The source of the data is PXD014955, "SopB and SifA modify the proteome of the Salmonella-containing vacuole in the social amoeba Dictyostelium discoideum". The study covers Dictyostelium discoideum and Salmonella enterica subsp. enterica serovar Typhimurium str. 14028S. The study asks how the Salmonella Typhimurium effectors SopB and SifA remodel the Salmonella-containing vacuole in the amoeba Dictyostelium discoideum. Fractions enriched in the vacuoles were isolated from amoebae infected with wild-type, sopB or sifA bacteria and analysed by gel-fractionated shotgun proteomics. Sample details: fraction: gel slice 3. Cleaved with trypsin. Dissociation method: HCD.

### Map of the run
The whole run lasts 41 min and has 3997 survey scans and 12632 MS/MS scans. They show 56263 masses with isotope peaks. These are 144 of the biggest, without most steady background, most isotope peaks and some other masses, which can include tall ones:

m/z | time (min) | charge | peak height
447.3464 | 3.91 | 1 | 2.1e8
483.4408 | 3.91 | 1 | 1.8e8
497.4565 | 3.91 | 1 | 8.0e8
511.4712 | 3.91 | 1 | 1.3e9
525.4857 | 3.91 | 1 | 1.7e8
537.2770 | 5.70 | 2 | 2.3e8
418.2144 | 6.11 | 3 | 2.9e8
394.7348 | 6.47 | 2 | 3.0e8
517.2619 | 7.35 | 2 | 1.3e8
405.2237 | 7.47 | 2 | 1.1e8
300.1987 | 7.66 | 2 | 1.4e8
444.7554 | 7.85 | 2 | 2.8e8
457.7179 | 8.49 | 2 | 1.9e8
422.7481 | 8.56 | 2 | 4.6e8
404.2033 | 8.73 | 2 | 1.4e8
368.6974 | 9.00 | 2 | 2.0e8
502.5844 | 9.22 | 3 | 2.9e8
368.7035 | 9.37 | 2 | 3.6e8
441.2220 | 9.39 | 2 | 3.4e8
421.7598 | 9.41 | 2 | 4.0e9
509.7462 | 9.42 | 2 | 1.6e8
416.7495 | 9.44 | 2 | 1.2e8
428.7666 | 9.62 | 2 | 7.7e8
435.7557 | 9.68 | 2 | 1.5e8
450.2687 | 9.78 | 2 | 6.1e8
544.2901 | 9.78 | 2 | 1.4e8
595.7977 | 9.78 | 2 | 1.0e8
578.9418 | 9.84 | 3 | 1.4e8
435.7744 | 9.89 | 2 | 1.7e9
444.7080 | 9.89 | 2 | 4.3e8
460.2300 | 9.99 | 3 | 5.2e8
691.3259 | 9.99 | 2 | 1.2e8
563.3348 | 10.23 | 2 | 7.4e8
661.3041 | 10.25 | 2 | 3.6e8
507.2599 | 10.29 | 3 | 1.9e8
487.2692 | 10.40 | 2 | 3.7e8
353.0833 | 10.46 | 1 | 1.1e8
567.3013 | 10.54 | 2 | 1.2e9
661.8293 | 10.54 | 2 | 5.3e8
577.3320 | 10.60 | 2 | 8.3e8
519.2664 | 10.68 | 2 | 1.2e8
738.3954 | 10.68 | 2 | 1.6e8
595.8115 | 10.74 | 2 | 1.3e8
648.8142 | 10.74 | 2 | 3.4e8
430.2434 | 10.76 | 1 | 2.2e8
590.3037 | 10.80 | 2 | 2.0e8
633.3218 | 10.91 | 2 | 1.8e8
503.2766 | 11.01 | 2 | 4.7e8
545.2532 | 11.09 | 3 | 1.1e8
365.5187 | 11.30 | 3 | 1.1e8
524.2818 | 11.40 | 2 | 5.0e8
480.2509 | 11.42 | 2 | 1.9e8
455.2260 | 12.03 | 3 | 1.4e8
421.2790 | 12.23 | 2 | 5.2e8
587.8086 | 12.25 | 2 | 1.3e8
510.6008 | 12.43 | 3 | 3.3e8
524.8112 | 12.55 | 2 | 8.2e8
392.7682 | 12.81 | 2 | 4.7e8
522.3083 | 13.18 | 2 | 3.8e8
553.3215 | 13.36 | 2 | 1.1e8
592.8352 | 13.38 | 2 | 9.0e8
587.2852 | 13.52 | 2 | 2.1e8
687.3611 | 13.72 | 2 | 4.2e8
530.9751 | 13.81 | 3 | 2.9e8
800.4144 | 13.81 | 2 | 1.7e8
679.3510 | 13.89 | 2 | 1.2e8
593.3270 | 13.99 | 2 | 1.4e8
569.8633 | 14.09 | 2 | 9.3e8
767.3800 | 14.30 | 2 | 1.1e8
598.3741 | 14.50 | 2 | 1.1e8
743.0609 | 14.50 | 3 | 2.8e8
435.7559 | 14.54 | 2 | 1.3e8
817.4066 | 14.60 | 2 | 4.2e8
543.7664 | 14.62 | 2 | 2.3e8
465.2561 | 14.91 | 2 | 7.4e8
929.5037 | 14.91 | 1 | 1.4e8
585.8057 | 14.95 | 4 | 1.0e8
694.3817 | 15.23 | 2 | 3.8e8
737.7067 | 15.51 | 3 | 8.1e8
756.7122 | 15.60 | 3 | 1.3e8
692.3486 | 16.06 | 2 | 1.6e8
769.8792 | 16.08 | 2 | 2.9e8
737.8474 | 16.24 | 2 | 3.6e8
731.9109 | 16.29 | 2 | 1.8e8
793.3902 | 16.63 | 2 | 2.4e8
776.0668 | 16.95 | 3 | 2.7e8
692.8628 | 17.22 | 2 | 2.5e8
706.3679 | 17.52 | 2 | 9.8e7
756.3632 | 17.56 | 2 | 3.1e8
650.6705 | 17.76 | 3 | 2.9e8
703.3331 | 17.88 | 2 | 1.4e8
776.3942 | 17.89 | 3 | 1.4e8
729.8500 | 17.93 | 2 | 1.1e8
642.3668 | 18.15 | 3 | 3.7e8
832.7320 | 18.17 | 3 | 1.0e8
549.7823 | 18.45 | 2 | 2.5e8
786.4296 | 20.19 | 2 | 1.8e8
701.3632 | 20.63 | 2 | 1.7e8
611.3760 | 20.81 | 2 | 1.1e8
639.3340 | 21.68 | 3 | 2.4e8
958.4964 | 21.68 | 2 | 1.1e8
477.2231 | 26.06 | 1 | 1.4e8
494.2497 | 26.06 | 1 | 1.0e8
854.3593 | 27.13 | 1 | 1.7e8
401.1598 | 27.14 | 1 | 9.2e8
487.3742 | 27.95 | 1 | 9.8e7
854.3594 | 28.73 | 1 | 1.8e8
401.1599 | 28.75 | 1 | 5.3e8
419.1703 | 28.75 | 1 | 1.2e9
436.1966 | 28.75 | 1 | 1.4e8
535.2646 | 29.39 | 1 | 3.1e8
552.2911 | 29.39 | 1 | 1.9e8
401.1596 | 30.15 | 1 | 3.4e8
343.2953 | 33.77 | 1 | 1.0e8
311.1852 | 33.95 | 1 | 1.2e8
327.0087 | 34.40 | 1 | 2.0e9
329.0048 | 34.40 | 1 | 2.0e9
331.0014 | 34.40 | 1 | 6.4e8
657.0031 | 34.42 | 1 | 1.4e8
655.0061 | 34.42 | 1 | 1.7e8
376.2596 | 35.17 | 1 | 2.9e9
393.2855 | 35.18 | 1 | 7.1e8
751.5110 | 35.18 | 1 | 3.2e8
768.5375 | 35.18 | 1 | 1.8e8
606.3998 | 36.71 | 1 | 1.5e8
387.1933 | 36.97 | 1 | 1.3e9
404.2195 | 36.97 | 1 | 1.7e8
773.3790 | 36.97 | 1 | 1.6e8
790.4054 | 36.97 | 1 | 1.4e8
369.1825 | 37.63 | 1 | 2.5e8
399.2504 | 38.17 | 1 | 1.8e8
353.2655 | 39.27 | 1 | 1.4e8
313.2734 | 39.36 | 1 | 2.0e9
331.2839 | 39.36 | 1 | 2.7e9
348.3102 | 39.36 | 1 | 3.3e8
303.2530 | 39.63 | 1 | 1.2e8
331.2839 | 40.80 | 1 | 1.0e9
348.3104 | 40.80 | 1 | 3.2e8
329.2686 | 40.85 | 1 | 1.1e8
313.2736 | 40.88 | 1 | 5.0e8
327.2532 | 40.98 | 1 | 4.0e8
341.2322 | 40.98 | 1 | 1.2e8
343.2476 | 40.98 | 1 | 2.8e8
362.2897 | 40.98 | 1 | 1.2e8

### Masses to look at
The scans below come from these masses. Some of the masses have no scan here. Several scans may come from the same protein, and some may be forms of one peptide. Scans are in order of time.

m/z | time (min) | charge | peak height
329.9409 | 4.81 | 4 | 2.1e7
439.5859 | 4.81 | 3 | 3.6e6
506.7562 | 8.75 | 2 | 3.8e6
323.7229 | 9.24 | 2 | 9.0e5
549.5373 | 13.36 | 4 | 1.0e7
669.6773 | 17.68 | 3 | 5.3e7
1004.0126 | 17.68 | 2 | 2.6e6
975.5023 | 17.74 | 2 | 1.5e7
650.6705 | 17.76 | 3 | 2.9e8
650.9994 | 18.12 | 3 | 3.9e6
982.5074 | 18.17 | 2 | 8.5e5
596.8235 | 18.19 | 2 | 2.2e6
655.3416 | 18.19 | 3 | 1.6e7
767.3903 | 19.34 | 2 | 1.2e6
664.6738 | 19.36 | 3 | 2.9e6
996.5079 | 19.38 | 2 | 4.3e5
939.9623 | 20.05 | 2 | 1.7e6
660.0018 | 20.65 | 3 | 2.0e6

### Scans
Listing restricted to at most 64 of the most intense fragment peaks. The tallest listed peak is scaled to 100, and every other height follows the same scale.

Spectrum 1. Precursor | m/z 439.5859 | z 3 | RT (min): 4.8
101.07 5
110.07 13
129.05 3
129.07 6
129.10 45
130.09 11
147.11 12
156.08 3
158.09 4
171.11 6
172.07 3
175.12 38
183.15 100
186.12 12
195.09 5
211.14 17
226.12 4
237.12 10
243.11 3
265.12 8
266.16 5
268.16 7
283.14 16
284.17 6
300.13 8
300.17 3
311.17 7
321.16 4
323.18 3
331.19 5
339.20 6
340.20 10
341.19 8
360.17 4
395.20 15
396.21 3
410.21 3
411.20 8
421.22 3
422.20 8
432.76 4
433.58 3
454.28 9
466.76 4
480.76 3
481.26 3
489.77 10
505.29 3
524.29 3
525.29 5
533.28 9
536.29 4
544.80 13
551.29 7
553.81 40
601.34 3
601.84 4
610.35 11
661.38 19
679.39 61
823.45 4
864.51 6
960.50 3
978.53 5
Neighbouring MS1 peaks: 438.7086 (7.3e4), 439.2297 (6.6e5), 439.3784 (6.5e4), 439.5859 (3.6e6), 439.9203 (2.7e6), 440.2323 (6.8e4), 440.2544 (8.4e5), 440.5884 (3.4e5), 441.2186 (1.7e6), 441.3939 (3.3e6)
Ions assigned:
101.07: imm(Q)
110.07: imm(H)
129.07: GA internal
129.10: y1-H2O
130.09: y1-NH3
147.11: y1
171.11: IG internal
172.07: NG internal
183.15: a2
186.12: GK internal
195.09: GH internal
211.14: b2
226.12: PQ internal
243.11: GAN internal
266.16: y2-H2O
268.16: b3
284.17: y2
300.13: GANG internal
300.17: NGK internal
311.17: b7-NH3++
323.18: y3-H2O
339.20: b4
340.20: y6++
341.19: y3
432.76: y8++
433.58: p-H2O+++
454.28: y4
481.26: y9-NH3++
489.77: y9++
525.29: y10++
533.28: PQLGH internal
553.81: y11++
601.84: y12-NH3++
610.35: y12++
679.39: y6
864.51: y8
First choice: PIGANGKPQLGHK
Posterior probability: 99%

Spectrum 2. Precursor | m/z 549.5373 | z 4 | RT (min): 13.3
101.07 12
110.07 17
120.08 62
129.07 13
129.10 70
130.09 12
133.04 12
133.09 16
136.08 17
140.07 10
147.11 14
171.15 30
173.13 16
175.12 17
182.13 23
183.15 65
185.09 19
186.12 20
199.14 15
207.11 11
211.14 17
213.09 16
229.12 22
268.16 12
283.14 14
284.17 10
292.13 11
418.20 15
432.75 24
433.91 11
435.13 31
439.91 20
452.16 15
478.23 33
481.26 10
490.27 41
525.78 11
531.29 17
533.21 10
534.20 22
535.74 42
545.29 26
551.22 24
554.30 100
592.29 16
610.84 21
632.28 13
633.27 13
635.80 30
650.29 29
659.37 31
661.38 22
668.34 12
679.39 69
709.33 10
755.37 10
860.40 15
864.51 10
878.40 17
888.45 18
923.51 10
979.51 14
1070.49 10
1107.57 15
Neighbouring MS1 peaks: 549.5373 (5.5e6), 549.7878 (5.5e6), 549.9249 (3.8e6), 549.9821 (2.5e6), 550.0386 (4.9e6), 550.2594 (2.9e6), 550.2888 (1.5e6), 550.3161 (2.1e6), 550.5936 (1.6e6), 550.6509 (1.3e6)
Against scan 1, the neutral mass is about 878.38 Da heavier. Recurring here: scan 1's y1, y2, y6, y8 and y8++.
Ions assigned:
101.07: a1
110.07: imm(H)
129.07: GA internal
129.10: y1-H2O
130.09: y1-NH3
133.04: imm(C(cam))
136.08: imm(Y)
147.11: y1
171.15: VV-CO internal
183.15: PI-CO internal
185.09: DP-CO internal
186.12: GK internal
199.14: VV internal
211.14: PI internal
213.09: DP internal
229.12: LD internal
268.16: PIG internal
284.17: y2
292.13: b2
432.75: y8++
435.13: b3-NH3
439.91: y13+++
452.16: b3
490.27: y9++
525.78: y10++
533.21: b4-H2O
534.20: b4-NH3
551.22: b4
554.30: y11++
610.84: y12++
632.28: b5-H2O
633.27: b5-NH3
650.29: b5
659.37: y13++
679.39: y6
860.40: b7-H2O
864.51: y8
878.40: b7
979.51: y9
1107.57: y11
First choice: QYC[Carbamidomethyl]VVLDPIGAN[Deamidated]GKPQLGHK
Posterior probability: 99%

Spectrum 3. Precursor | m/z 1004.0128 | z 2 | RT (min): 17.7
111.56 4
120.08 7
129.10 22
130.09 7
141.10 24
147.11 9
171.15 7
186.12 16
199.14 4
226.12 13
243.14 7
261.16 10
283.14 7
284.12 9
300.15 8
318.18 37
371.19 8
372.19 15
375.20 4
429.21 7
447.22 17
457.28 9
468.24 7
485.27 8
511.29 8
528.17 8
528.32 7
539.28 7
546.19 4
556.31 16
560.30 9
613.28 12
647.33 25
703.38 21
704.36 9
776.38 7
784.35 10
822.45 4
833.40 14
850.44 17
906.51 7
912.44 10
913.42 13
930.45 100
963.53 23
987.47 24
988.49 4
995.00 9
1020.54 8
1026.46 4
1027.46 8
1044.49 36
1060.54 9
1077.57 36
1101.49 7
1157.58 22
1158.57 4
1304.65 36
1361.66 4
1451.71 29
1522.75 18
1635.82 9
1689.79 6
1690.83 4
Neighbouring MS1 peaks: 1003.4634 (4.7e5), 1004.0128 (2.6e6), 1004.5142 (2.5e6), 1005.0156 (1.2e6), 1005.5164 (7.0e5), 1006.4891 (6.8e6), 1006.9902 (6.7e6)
Ions assigned:
120.08: imm(F)
129.10: y1-H2O
130.09: y1-NH3
147.11: y1
186.12: b1
226.12: b2-NH3
243.14: b2
261.16: y2
284.12: PGE internal
300.15: GEL internal
318.18: y3
371.19: GELA internal
372.19: b3
375.20: FLN internal
429.21: y4-H2O
447.22: y4
457.28: a4
468.24: b4-NH3
485.27: b4
528.32: a5
539.28: b9++
556.31: b5
560.30: y5
613.28: PGESLE internal
647.33: y6
703.38: b6
776.38: y7
822.45: a7
833.40: y8
850.44: b7
912.44: y9-H2O
913.42: y9-NH3
930.45: y9
963.53: b8
995.00: p-H2O++
1027.46: y10-NH3
1044.49: y10
1060.54: b9-NH3
1077.57: b9
1157.58: y11
1304.65: y12
1451.71: y13
1522.75: y14
1635.82: y15
First choice: [Carbamidomethyl]-KGELAFFLNPGESLEGNK
Posterior probability: 85%

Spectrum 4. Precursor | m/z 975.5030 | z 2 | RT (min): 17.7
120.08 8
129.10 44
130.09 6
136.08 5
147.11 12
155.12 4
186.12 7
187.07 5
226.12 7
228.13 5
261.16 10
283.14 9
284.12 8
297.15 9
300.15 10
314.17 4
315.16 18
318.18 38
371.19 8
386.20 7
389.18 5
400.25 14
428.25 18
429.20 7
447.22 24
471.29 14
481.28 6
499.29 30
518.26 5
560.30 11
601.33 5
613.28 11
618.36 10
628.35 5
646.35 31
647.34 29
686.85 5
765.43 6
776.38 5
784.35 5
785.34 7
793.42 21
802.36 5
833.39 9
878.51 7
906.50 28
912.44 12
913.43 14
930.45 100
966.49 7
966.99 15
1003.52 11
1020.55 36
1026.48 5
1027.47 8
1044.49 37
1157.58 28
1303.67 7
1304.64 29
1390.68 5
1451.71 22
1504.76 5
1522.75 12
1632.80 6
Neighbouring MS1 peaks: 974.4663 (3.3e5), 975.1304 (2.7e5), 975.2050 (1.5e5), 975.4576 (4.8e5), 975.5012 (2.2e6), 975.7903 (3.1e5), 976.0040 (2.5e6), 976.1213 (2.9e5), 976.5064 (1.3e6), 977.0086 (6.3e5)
Relative to scan 3, the neutral mass is about 57.02 Da lighter. Shared peaks include scan 3's y7, y8, y9, y10, y11, y12, y13 and y14. Shifted by that mass: that scan's b2 to 186.12, b3 to 315.16, b4 to 428.25, b5 to 499.29, b6 to 646.35.
Ions assigned:
120.08: imm(F)
129.10: y1-H2O
130.09: y1-NH3
147.11: y1
186.12: b2
187.07: GE internal
228.13: LN internal
261.16: y2
284.12: PGE internal
297.15: b3-H2O
300.15: GEL internal
314.17: ELA internal
315.16: b3
318.18: y3
371.19: GELA internal
400.25: a4
428.25: b4
429.20: y4-H2O
447.22: y4
471.29: a5
481.28: b5-H2O
499.29: b5
560.30: y5
613.28: PGESLE internal
618.36: a6
628.35: b6-H2O
646.35: b6
647.34: y6
686.85: b13-H2O++
765.43: a7
776.38: y7
793.42: b7
833.39: y8
878.51: a8
906.50: b8
912.44: y9-H2O
913.43: y9-NH3
930.45: y9
966.49: p-H2O++
966.99: p-NH3++
1003.52: b9-NH3
1020.55: b9
1026.48: y10-H2O
1027.47: y10-NH3
1044.49: y10
1157.58: y11
1303.67: b12
1304.64: y12
1390.68: b13
1451.71: y13
1522.75: y14
First choice: KGELAFFLNPGESLEGNK
Posterior probability: 99%

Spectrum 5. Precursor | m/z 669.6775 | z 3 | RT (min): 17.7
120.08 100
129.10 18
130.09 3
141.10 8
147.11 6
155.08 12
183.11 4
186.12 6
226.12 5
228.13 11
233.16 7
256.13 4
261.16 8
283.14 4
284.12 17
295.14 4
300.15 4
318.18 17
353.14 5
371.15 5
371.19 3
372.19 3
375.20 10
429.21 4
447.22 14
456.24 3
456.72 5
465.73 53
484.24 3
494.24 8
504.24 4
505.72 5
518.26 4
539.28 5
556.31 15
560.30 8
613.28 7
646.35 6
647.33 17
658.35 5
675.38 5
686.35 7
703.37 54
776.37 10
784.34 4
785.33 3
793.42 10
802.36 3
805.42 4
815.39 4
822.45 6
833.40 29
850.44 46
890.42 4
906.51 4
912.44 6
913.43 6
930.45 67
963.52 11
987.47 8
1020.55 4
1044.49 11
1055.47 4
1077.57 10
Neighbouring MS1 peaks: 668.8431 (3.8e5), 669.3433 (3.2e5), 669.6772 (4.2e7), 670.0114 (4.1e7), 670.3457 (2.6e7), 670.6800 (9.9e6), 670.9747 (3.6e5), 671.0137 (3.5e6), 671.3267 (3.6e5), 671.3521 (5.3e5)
Same neutral mass as scan 3, at another charge and at about the same time. Shared peaks include that scan's y3, y4, y5, y6, y7, y8, y9 and y10.
Ions assigned:
120.08: imm(F)
129.10: y1-H2O
130.09: y1-NH3
147.11: y1
155.08: PG internal
186.12: b1
226.12: b2-NH3
228.13: LN internal
261.16: y2
284.12: PGE internal
295.14: FF internal
300.15: GEL internal
318.18: y3
371.15: PGES internal
371.19: GELA internal
372.19: b3
375.20: FLN internal
429.21: y4-H2O
447.22: y4
456.72: y9-H2O++
465.73: y9++
556.31: b5
560.30: y5
613.28: PGESLE internal
647.33: y6
675.38: a6
686.35: b6-NH3
703.37: b6
776.37: y7
815.39: y8-H2O
822.45: a7
833.40: y8
850.44: b7
912.44: y9-H2O
913.43: y9-NH3
930.45: y9
963.52: b8
1044.49: y10
1077.57: b9
First choice: [Carbamidomethyl]-KGELAFFLNPGESLEGNK
Posterior probability: 60%
Next best: KGE[Carbamidomethyl]LAFFLNPGESLEGNK, 20%; K[Carbamidomethyl]GELAFFLNPGESLEGNK, 5%
Localization is not certain.

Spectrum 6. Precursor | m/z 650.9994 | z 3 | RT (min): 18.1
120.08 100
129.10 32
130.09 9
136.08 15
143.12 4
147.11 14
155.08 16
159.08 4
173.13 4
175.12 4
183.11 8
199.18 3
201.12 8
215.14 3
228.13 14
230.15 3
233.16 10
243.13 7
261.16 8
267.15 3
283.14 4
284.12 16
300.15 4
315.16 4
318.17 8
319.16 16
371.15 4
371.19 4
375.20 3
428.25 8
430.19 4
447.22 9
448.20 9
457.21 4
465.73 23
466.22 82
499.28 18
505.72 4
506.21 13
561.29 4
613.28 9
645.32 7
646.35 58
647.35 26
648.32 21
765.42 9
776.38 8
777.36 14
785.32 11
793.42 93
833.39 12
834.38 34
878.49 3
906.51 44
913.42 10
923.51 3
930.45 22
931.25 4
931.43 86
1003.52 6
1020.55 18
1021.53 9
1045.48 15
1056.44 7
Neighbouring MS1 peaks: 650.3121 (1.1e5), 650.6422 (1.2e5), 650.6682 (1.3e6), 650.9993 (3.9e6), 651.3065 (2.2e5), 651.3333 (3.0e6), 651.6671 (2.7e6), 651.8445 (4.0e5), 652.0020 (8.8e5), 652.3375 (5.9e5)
Compared with scan 4, the neutral mass is about 0.98 Da heavier. Recurring here: that scan's b3, b4, b5, b6, b7, b8, b9 and y1. Moved by the same mass: scan 4's y3 to 319.16, y4 to 448.20, y5 to 561.29, y6 to 648.32, y7 to 777.36.
Ions assigned:
120.08: imm(F)
129.10: y1-H2O
130.09: y1-NH3
147.11: y1
155.08: PG internal
173.13: SL-CO internal
183.11: SL-H2O internal
201.12: SL internal
215.14: EL-CO internal
228.13: LN internal
233.16: FL-CO internal
243.13: EL internal
261.16: FL internal
284.12: PGE internal
300.15: GEL internal
315.16: b3
319.16: y3
371.15: PGES internal
371.19: GELA internal
375.20: FLN internal
428.25: b4
430.19: y4-H2O
448.20: y4
457.21: y9-H2O++
466.22: y9++
499.28: b5
561.29: y5
613.28: PGESLE internal
645.32: p-NH3+++
646.35: b6
648.32: y6
777.36: y7
793.42: b7
834.38: y8
906.51: b8
913.42: y9-H2O
931.43: y9
1003.52: b9-NH3
1020.55: b9
1045.48: y10
First choice: KGELAFFLNPGESLEGN[Deamidated]K
Posterior probability: 90%

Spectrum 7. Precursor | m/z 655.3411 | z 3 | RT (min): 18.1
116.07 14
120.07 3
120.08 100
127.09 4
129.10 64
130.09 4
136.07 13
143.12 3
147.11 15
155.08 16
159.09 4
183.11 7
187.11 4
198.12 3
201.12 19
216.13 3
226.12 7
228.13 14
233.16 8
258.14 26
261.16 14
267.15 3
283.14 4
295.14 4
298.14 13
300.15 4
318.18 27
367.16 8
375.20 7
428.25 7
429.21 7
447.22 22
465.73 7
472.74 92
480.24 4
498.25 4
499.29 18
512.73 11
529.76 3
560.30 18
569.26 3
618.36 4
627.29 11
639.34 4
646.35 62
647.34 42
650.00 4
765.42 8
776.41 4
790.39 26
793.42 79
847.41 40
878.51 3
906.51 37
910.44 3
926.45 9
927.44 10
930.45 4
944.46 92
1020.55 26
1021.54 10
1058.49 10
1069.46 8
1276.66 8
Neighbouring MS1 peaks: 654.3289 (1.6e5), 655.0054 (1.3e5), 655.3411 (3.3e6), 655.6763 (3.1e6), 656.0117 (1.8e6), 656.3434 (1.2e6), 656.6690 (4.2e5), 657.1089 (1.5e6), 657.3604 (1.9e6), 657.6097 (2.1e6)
Compared with scan 4, the neutral mass is about 14.01 Da heavier. Shared peaks include that scan's b7, b8, b9, y1, y2, y3, y4 and y5. Shifted by that mass: that scan's y7 to 790.39, y8 to 847.41, y9 to 944.46.
Ions assigned:
120.08: imm(F)
127.09: PG-CO internal
129.10: y1-H2O
130.09: y1-NH3
147.11: y1
155.08: PG internal
183.11: SL-H2O internal
201.12: SL internal
228.13: LN internal
261.16: y2
267.15: FF-CO internal
295.14: FF internal
298.14: b3-NH3
300.15: GEL internal
318.18: y3
375.20: FLN internal
428.25: b4
429.21: y4-H2O
447.22: y4
472.74: y9++
498.25: PGE[Methyl]SL internal
499.29: b5
529.76: y10++
560.30: y5
618.36: a6
627.29: PGE[Methyl]SLE internal
646.35: b6
790.39: y7
793.42: b7
847.41: y8
878.51: a8
906.51: b8
926.45: y9-H2O
927.44: y9-NH3
944.46: y9
1020.55: b9
First choice: KGELAFFLNPGE[Methyl]SLEGNK
Posterior probability: 90%

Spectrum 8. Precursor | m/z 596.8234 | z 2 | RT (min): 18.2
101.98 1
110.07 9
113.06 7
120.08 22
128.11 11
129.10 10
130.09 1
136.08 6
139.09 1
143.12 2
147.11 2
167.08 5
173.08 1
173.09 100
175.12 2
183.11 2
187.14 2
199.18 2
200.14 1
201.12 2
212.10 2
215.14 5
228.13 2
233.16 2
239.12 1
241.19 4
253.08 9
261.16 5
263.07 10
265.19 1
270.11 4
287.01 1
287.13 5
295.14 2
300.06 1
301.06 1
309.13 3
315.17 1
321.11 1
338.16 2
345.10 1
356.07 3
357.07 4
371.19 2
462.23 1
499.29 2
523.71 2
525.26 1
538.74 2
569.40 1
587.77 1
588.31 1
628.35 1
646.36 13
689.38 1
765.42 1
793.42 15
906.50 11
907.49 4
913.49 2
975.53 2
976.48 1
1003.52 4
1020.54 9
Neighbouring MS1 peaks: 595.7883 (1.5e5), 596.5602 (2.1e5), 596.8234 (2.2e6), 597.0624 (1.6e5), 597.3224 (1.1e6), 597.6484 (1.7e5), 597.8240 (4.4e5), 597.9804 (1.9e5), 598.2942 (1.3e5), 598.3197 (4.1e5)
Against scan 4, this peptide measures about 757.36 Da lighter. The peaks in common include that scan's b3, b5, b6, b7, b8 and b9. Shifted by that mass: that scan's y9 to 173.09 (y2 here), y10 to 287.13 (y3 here).
Ions assigned:
120.08: imm(F)
173.09: y2
200.14: LN-CO internal
212.10: NP internal
228.13: LN internal
270.11: y3-NH3
287.13: y3
295.14: FF internal
315.17: b3
371.19: GELA internal
499.29: b5
588.31: p-NH3++
628.35: b6-H2O
646.36: b6
793.42: b7
906.50: b8
1003.52: b9-NH3
1020.54: b9
First choice: KGELAFFLNPG
Posterior probability: 99%

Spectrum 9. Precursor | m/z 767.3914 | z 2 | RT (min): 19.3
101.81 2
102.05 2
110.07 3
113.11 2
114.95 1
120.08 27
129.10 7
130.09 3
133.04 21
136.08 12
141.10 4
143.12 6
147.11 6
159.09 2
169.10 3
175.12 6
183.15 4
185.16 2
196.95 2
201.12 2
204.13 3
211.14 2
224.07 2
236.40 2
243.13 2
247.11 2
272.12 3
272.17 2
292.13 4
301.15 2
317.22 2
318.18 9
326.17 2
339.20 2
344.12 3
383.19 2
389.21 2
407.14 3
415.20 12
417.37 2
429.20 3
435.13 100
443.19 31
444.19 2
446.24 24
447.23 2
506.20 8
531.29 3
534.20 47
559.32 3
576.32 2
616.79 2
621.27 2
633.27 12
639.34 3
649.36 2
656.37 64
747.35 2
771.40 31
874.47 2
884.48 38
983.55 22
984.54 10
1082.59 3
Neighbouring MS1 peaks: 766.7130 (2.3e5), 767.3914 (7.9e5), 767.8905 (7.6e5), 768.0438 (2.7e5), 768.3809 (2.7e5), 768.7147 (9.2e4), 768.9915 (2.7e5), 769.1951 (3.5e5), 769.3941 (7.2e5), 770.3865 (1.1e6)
Ions assigned:
129.10: y1-H2O
130.09: y1-NH3
133.04: imm(C(cam))
136.08: imm(Y)
147.11: y1
183.15: PI-CO internal
204.13: y2
211.14: PI internal
292.13: b2
301.15: y3-NH3
318.18: y3
326.17: LDP internal
339.20: PIGA internal
389.21: y4
429.20: y5-NH3
435.13: b3-NH3
446.24: y5
534.20: b4-NH3
559.32: y6
633.27: b5-NH3
639.34: y7-NH3
656.37: y7
771.40: y8
884.48: y9
983.55: y10
First choice: QYC[Carbamidomethyl]VVLDPIGANGK
Posterior probability: 99%

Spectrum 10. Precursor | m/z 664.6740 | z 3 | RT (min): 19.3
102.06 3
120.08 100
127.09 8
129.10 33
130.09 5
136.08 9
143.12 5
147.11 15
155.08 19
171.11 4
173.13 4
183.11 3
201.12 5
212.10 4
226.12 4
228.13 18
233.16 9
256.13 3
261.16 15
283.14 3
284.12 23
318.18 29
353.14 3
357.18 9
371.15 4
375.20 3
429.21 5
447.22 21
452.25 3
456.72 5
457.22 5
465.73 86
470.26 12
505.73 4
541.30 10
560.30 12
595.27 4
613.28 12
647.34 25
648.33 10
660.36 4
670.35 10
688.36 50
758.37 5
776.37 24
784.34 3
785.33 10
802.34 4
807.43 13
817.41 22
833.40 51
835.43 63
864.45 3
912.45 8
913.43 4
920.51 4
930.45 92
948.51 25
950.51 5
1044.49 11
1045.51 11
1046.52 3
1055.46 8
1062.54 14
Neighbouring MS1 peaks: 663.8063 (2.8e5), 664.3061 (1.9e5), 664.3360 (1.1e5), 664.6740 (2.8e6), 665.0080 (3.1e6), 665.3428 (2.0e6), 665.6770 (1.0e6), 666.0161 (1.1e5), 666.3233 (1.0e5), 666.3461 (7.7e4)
Against scan 3, this peptide measures about 15.01 Da lighter. The peaks in common include scan 3's y3, y4, y5, y6, y7, y8, y9 and y10. Shifted by that mass: that scan's b1 to 171.11, b2 to 228.13, b3 to 357.18, b4 to 470.26, b5 to 541.30.
Ions assigned:
102.06: imm(E)
120.08: imm(F)
127.09: PG-CO internal
129.10: y1-H2O
130.09: y1-NH3
143.12: a1
147.11: y1
155.08: PG internal
171.11: b1
173.13: SL-CO internal
183.11: SL-H2O internal
201.12: SL internal
212.10: NP internal
228.13: b2
261.16: y2
284.12: PGE internal
318.18: y3
357.18: b3
371.15: PGES internal
375.20: FLN internal
429.21: y4-H2O
447.22: y4
452.25: b4-H2O
456.72: y9-H2O++
457.22: y9-NH3++
465.73: y9++
470.26: b4
541.30: b5
560.30: y5
613.28: PGESLE internal
647.34: y6
670.35: b6-H2O
688.36: b6
758.37: y7-H2O
776.37: y7
817.41: b7-H2O
833.40: y8
835.43: b7
912.45: y9-H2O
913.43: y9-NH3
920.51: a8
930.45: y9
948.51: b8
1044.49: y10
1062.54: b9
First choice: [Acetyl]-KGELAFFLNPGESLEGNK
Posterior probability: 90%

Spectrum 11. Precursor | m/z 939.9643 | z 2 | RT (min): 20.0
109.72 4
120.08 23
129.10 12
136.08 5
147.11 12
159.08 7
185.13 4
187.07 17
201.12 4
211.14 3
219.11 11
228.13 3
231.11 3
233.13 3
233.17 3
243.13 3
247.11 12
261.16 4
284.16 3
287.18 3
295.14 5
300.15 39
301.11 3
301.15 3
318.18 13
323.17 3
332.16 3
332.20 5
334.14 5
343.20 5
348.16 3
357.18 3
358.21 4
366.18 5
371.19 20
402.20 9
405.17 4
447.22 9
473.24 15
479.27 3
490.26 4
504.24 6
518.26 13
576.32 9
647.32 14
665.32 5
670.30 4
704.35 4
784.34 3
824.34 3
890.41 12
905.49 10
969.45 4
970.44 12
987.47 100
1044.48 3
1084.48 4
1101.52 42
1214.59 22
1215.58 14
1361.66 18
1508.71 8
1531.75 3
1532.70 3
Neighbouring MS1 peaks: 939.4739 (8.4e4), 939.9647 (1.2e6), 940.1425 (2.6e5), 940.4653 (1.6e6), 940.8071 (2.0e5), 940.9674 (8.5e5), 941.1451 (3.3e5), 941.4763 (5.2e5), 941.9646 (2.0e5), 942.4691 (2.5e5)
Compared with scan 4, this peptide measures about 71.08 Da lighter. Shared peaks include that scan's y1, y2 and y3.
Ions assigned:
120.08: imm(F)
129.10: y1-H2O
147.11: y1
159.08: a2
185.13: LA internal
187.07: b2
201.12: SL internal
219.11: AF internal
228.13: LN internal
243.13: EL internal
261.16: y2
295.14: FF internal
300.15: b3
301.15: y3-NH3
318.18: y3
332.20: LAF internal
343.20: a4
357.18: LE[Carbamidomethyl]G internal
366.18: AFF internal
371.19: b4
490.26: a5
504.24: y4
518.26: b5
647.32: b6-H2O
665.32: b6
670.30: PGESLE[Carbamidomethyl] internal
704.35: y6
890.41: y8
969.45: y9-H2O
970.44: y9-NH3
987.47: y9
1084.48: y10-NH3
1101.52: y10
1214.59: y11
1361.66: y12
First choice: GELAFFLNPGESLE[Carbamidomethyl]GNK
Posterior probability: 65%
Next best: GELAFFLNPGE[Carbamidomethyl]SLEGNK, 10%
Localization is not certain.

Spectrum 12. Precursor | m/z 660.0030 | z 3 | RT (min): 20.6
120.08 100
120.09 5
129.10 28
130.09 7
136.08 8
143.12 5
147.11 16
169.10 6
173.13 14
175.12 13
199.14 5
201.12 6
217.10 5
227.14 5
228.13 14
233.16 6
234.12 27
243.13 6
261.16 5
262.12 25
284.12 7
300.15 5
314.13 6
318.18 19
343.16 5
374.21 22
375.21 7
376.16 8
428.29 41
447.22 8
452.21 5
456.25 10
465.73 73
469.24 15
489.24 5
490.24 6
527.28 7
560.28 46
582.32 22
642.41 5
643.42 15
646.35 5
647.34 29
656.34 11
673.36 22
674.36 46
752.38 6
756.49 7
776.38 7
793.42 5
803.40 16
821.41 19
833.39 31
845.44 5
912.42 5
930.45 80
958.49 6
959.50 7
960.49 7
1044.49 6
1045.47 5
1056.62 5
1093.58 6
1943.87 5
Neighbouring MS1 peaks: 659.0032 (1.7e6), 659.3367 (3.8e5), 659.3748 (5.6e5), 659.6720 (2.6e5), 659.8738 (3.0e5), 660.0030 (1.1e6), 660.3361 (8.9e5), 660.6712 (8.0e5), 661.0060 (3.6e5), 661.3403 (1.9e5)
Relative to scan 4, the neutral mass is about 28.00 Da heavier. Recurring here: scan 4's y2, y3, y4, y6, y7, y8, y9 and y10. Shifted by that mass: that scan's b3 to 343.16, b4 to 456.25, b5 to 527.28, b6 to 674.36, b7 to 821.41.
Ions assigned:
120.08: imm(F)
129.10: a1
130.09: y1-NH3
147.11: y1
173.13: SL-CO internal
201.12: SL internal
228.13: LN internal
243.13: EL internal
261.16: y2
284.12: PGE internal
300.15: GEL internal
318.18: y3
343.16: b3
447.22: y4
456.25: b4
465.73: y9++
527.28: b5
647.34: y6
656.34: b6-H2O
674.36: b6
776.38: y7
793.42: a7
803.40: b7-H2O
821.41: b7
833.39: y8
930.45: y9
1044.49: y10
First choice: [Formyl]-KGELAFFLNPGESLEGNK
Posterior probability: 70%
Next best: K[Formyl]GELAFFLNPGESLEGNK, 5%
Localization is not certain.

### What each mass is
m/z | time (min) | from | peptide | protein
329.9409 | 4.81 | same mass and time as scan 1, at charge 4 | PIGANGKPQLGHK | mvpA
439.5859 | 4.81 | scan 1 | PIGANGKPQLGHK | mvpA
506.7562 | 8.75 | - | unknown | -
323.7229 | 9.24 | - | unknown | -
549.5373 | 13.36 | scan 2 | QYC[Carbamidomethyl]VVLDPIGAN[Deamidated]GKPQLGHK | mvpA
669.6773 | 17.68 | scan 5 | [Carbamidomethyl]-KGELAFFLNPGESLEGNK (site uncertain) | mvpA
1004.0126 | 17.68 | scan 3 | [Carbamidomethyl]-KGELAFFLNPGESLEGNK | mvpA
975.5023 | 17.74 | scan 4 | KGELAFFLNPGESLEGNK | mvpA
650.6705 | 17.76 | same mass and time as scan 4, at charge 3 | KGELAFFLNPGESLEGNK | mvpA
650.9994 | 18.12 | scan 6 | KGELAFFLNPGESLEGN[Deamidated]K | mvpA
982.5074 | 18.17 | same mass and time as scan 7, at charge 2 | KGELAFFLNPGE[Methyl]SLEGNK | mvpA
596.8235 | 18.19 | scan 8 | KGELAFFLNPG | mvpA
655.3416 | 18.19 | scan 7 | KGELAFFLNPGE[Methyl]SLEGNK | mvpA
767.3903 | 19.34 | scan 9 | QYC[Carbamidomethyl]VVLDPIGANGK | mvpA
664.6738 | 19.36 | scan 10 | [Acetyl]-KGELAFFLNPGESLEGNK | mvpA
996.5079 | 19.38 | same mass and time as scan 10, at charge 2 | [Acetyl]-KGELAFFLNPGESLEGNK | mvpA
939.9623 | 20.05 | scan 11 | GELAFFLNPGESLE[Carbamidomethyl]GNK (uncertain) | mvpA, if the peptide is right
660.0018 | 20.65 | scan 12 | [Formyl]-KGELAFFLNPGESLEGNK (uncertain) | mvpA, if the peptide is right

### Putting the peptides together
- Scans 1, 2, 3, 4, 5, 6, 7, 8, 9 and 10: 5 peptides of Major vault protein alpha (mvpA, P34118). These scans cover residues 280-299 and 303-320 of its 843 residues. Scans 11 and 12 may belong here too.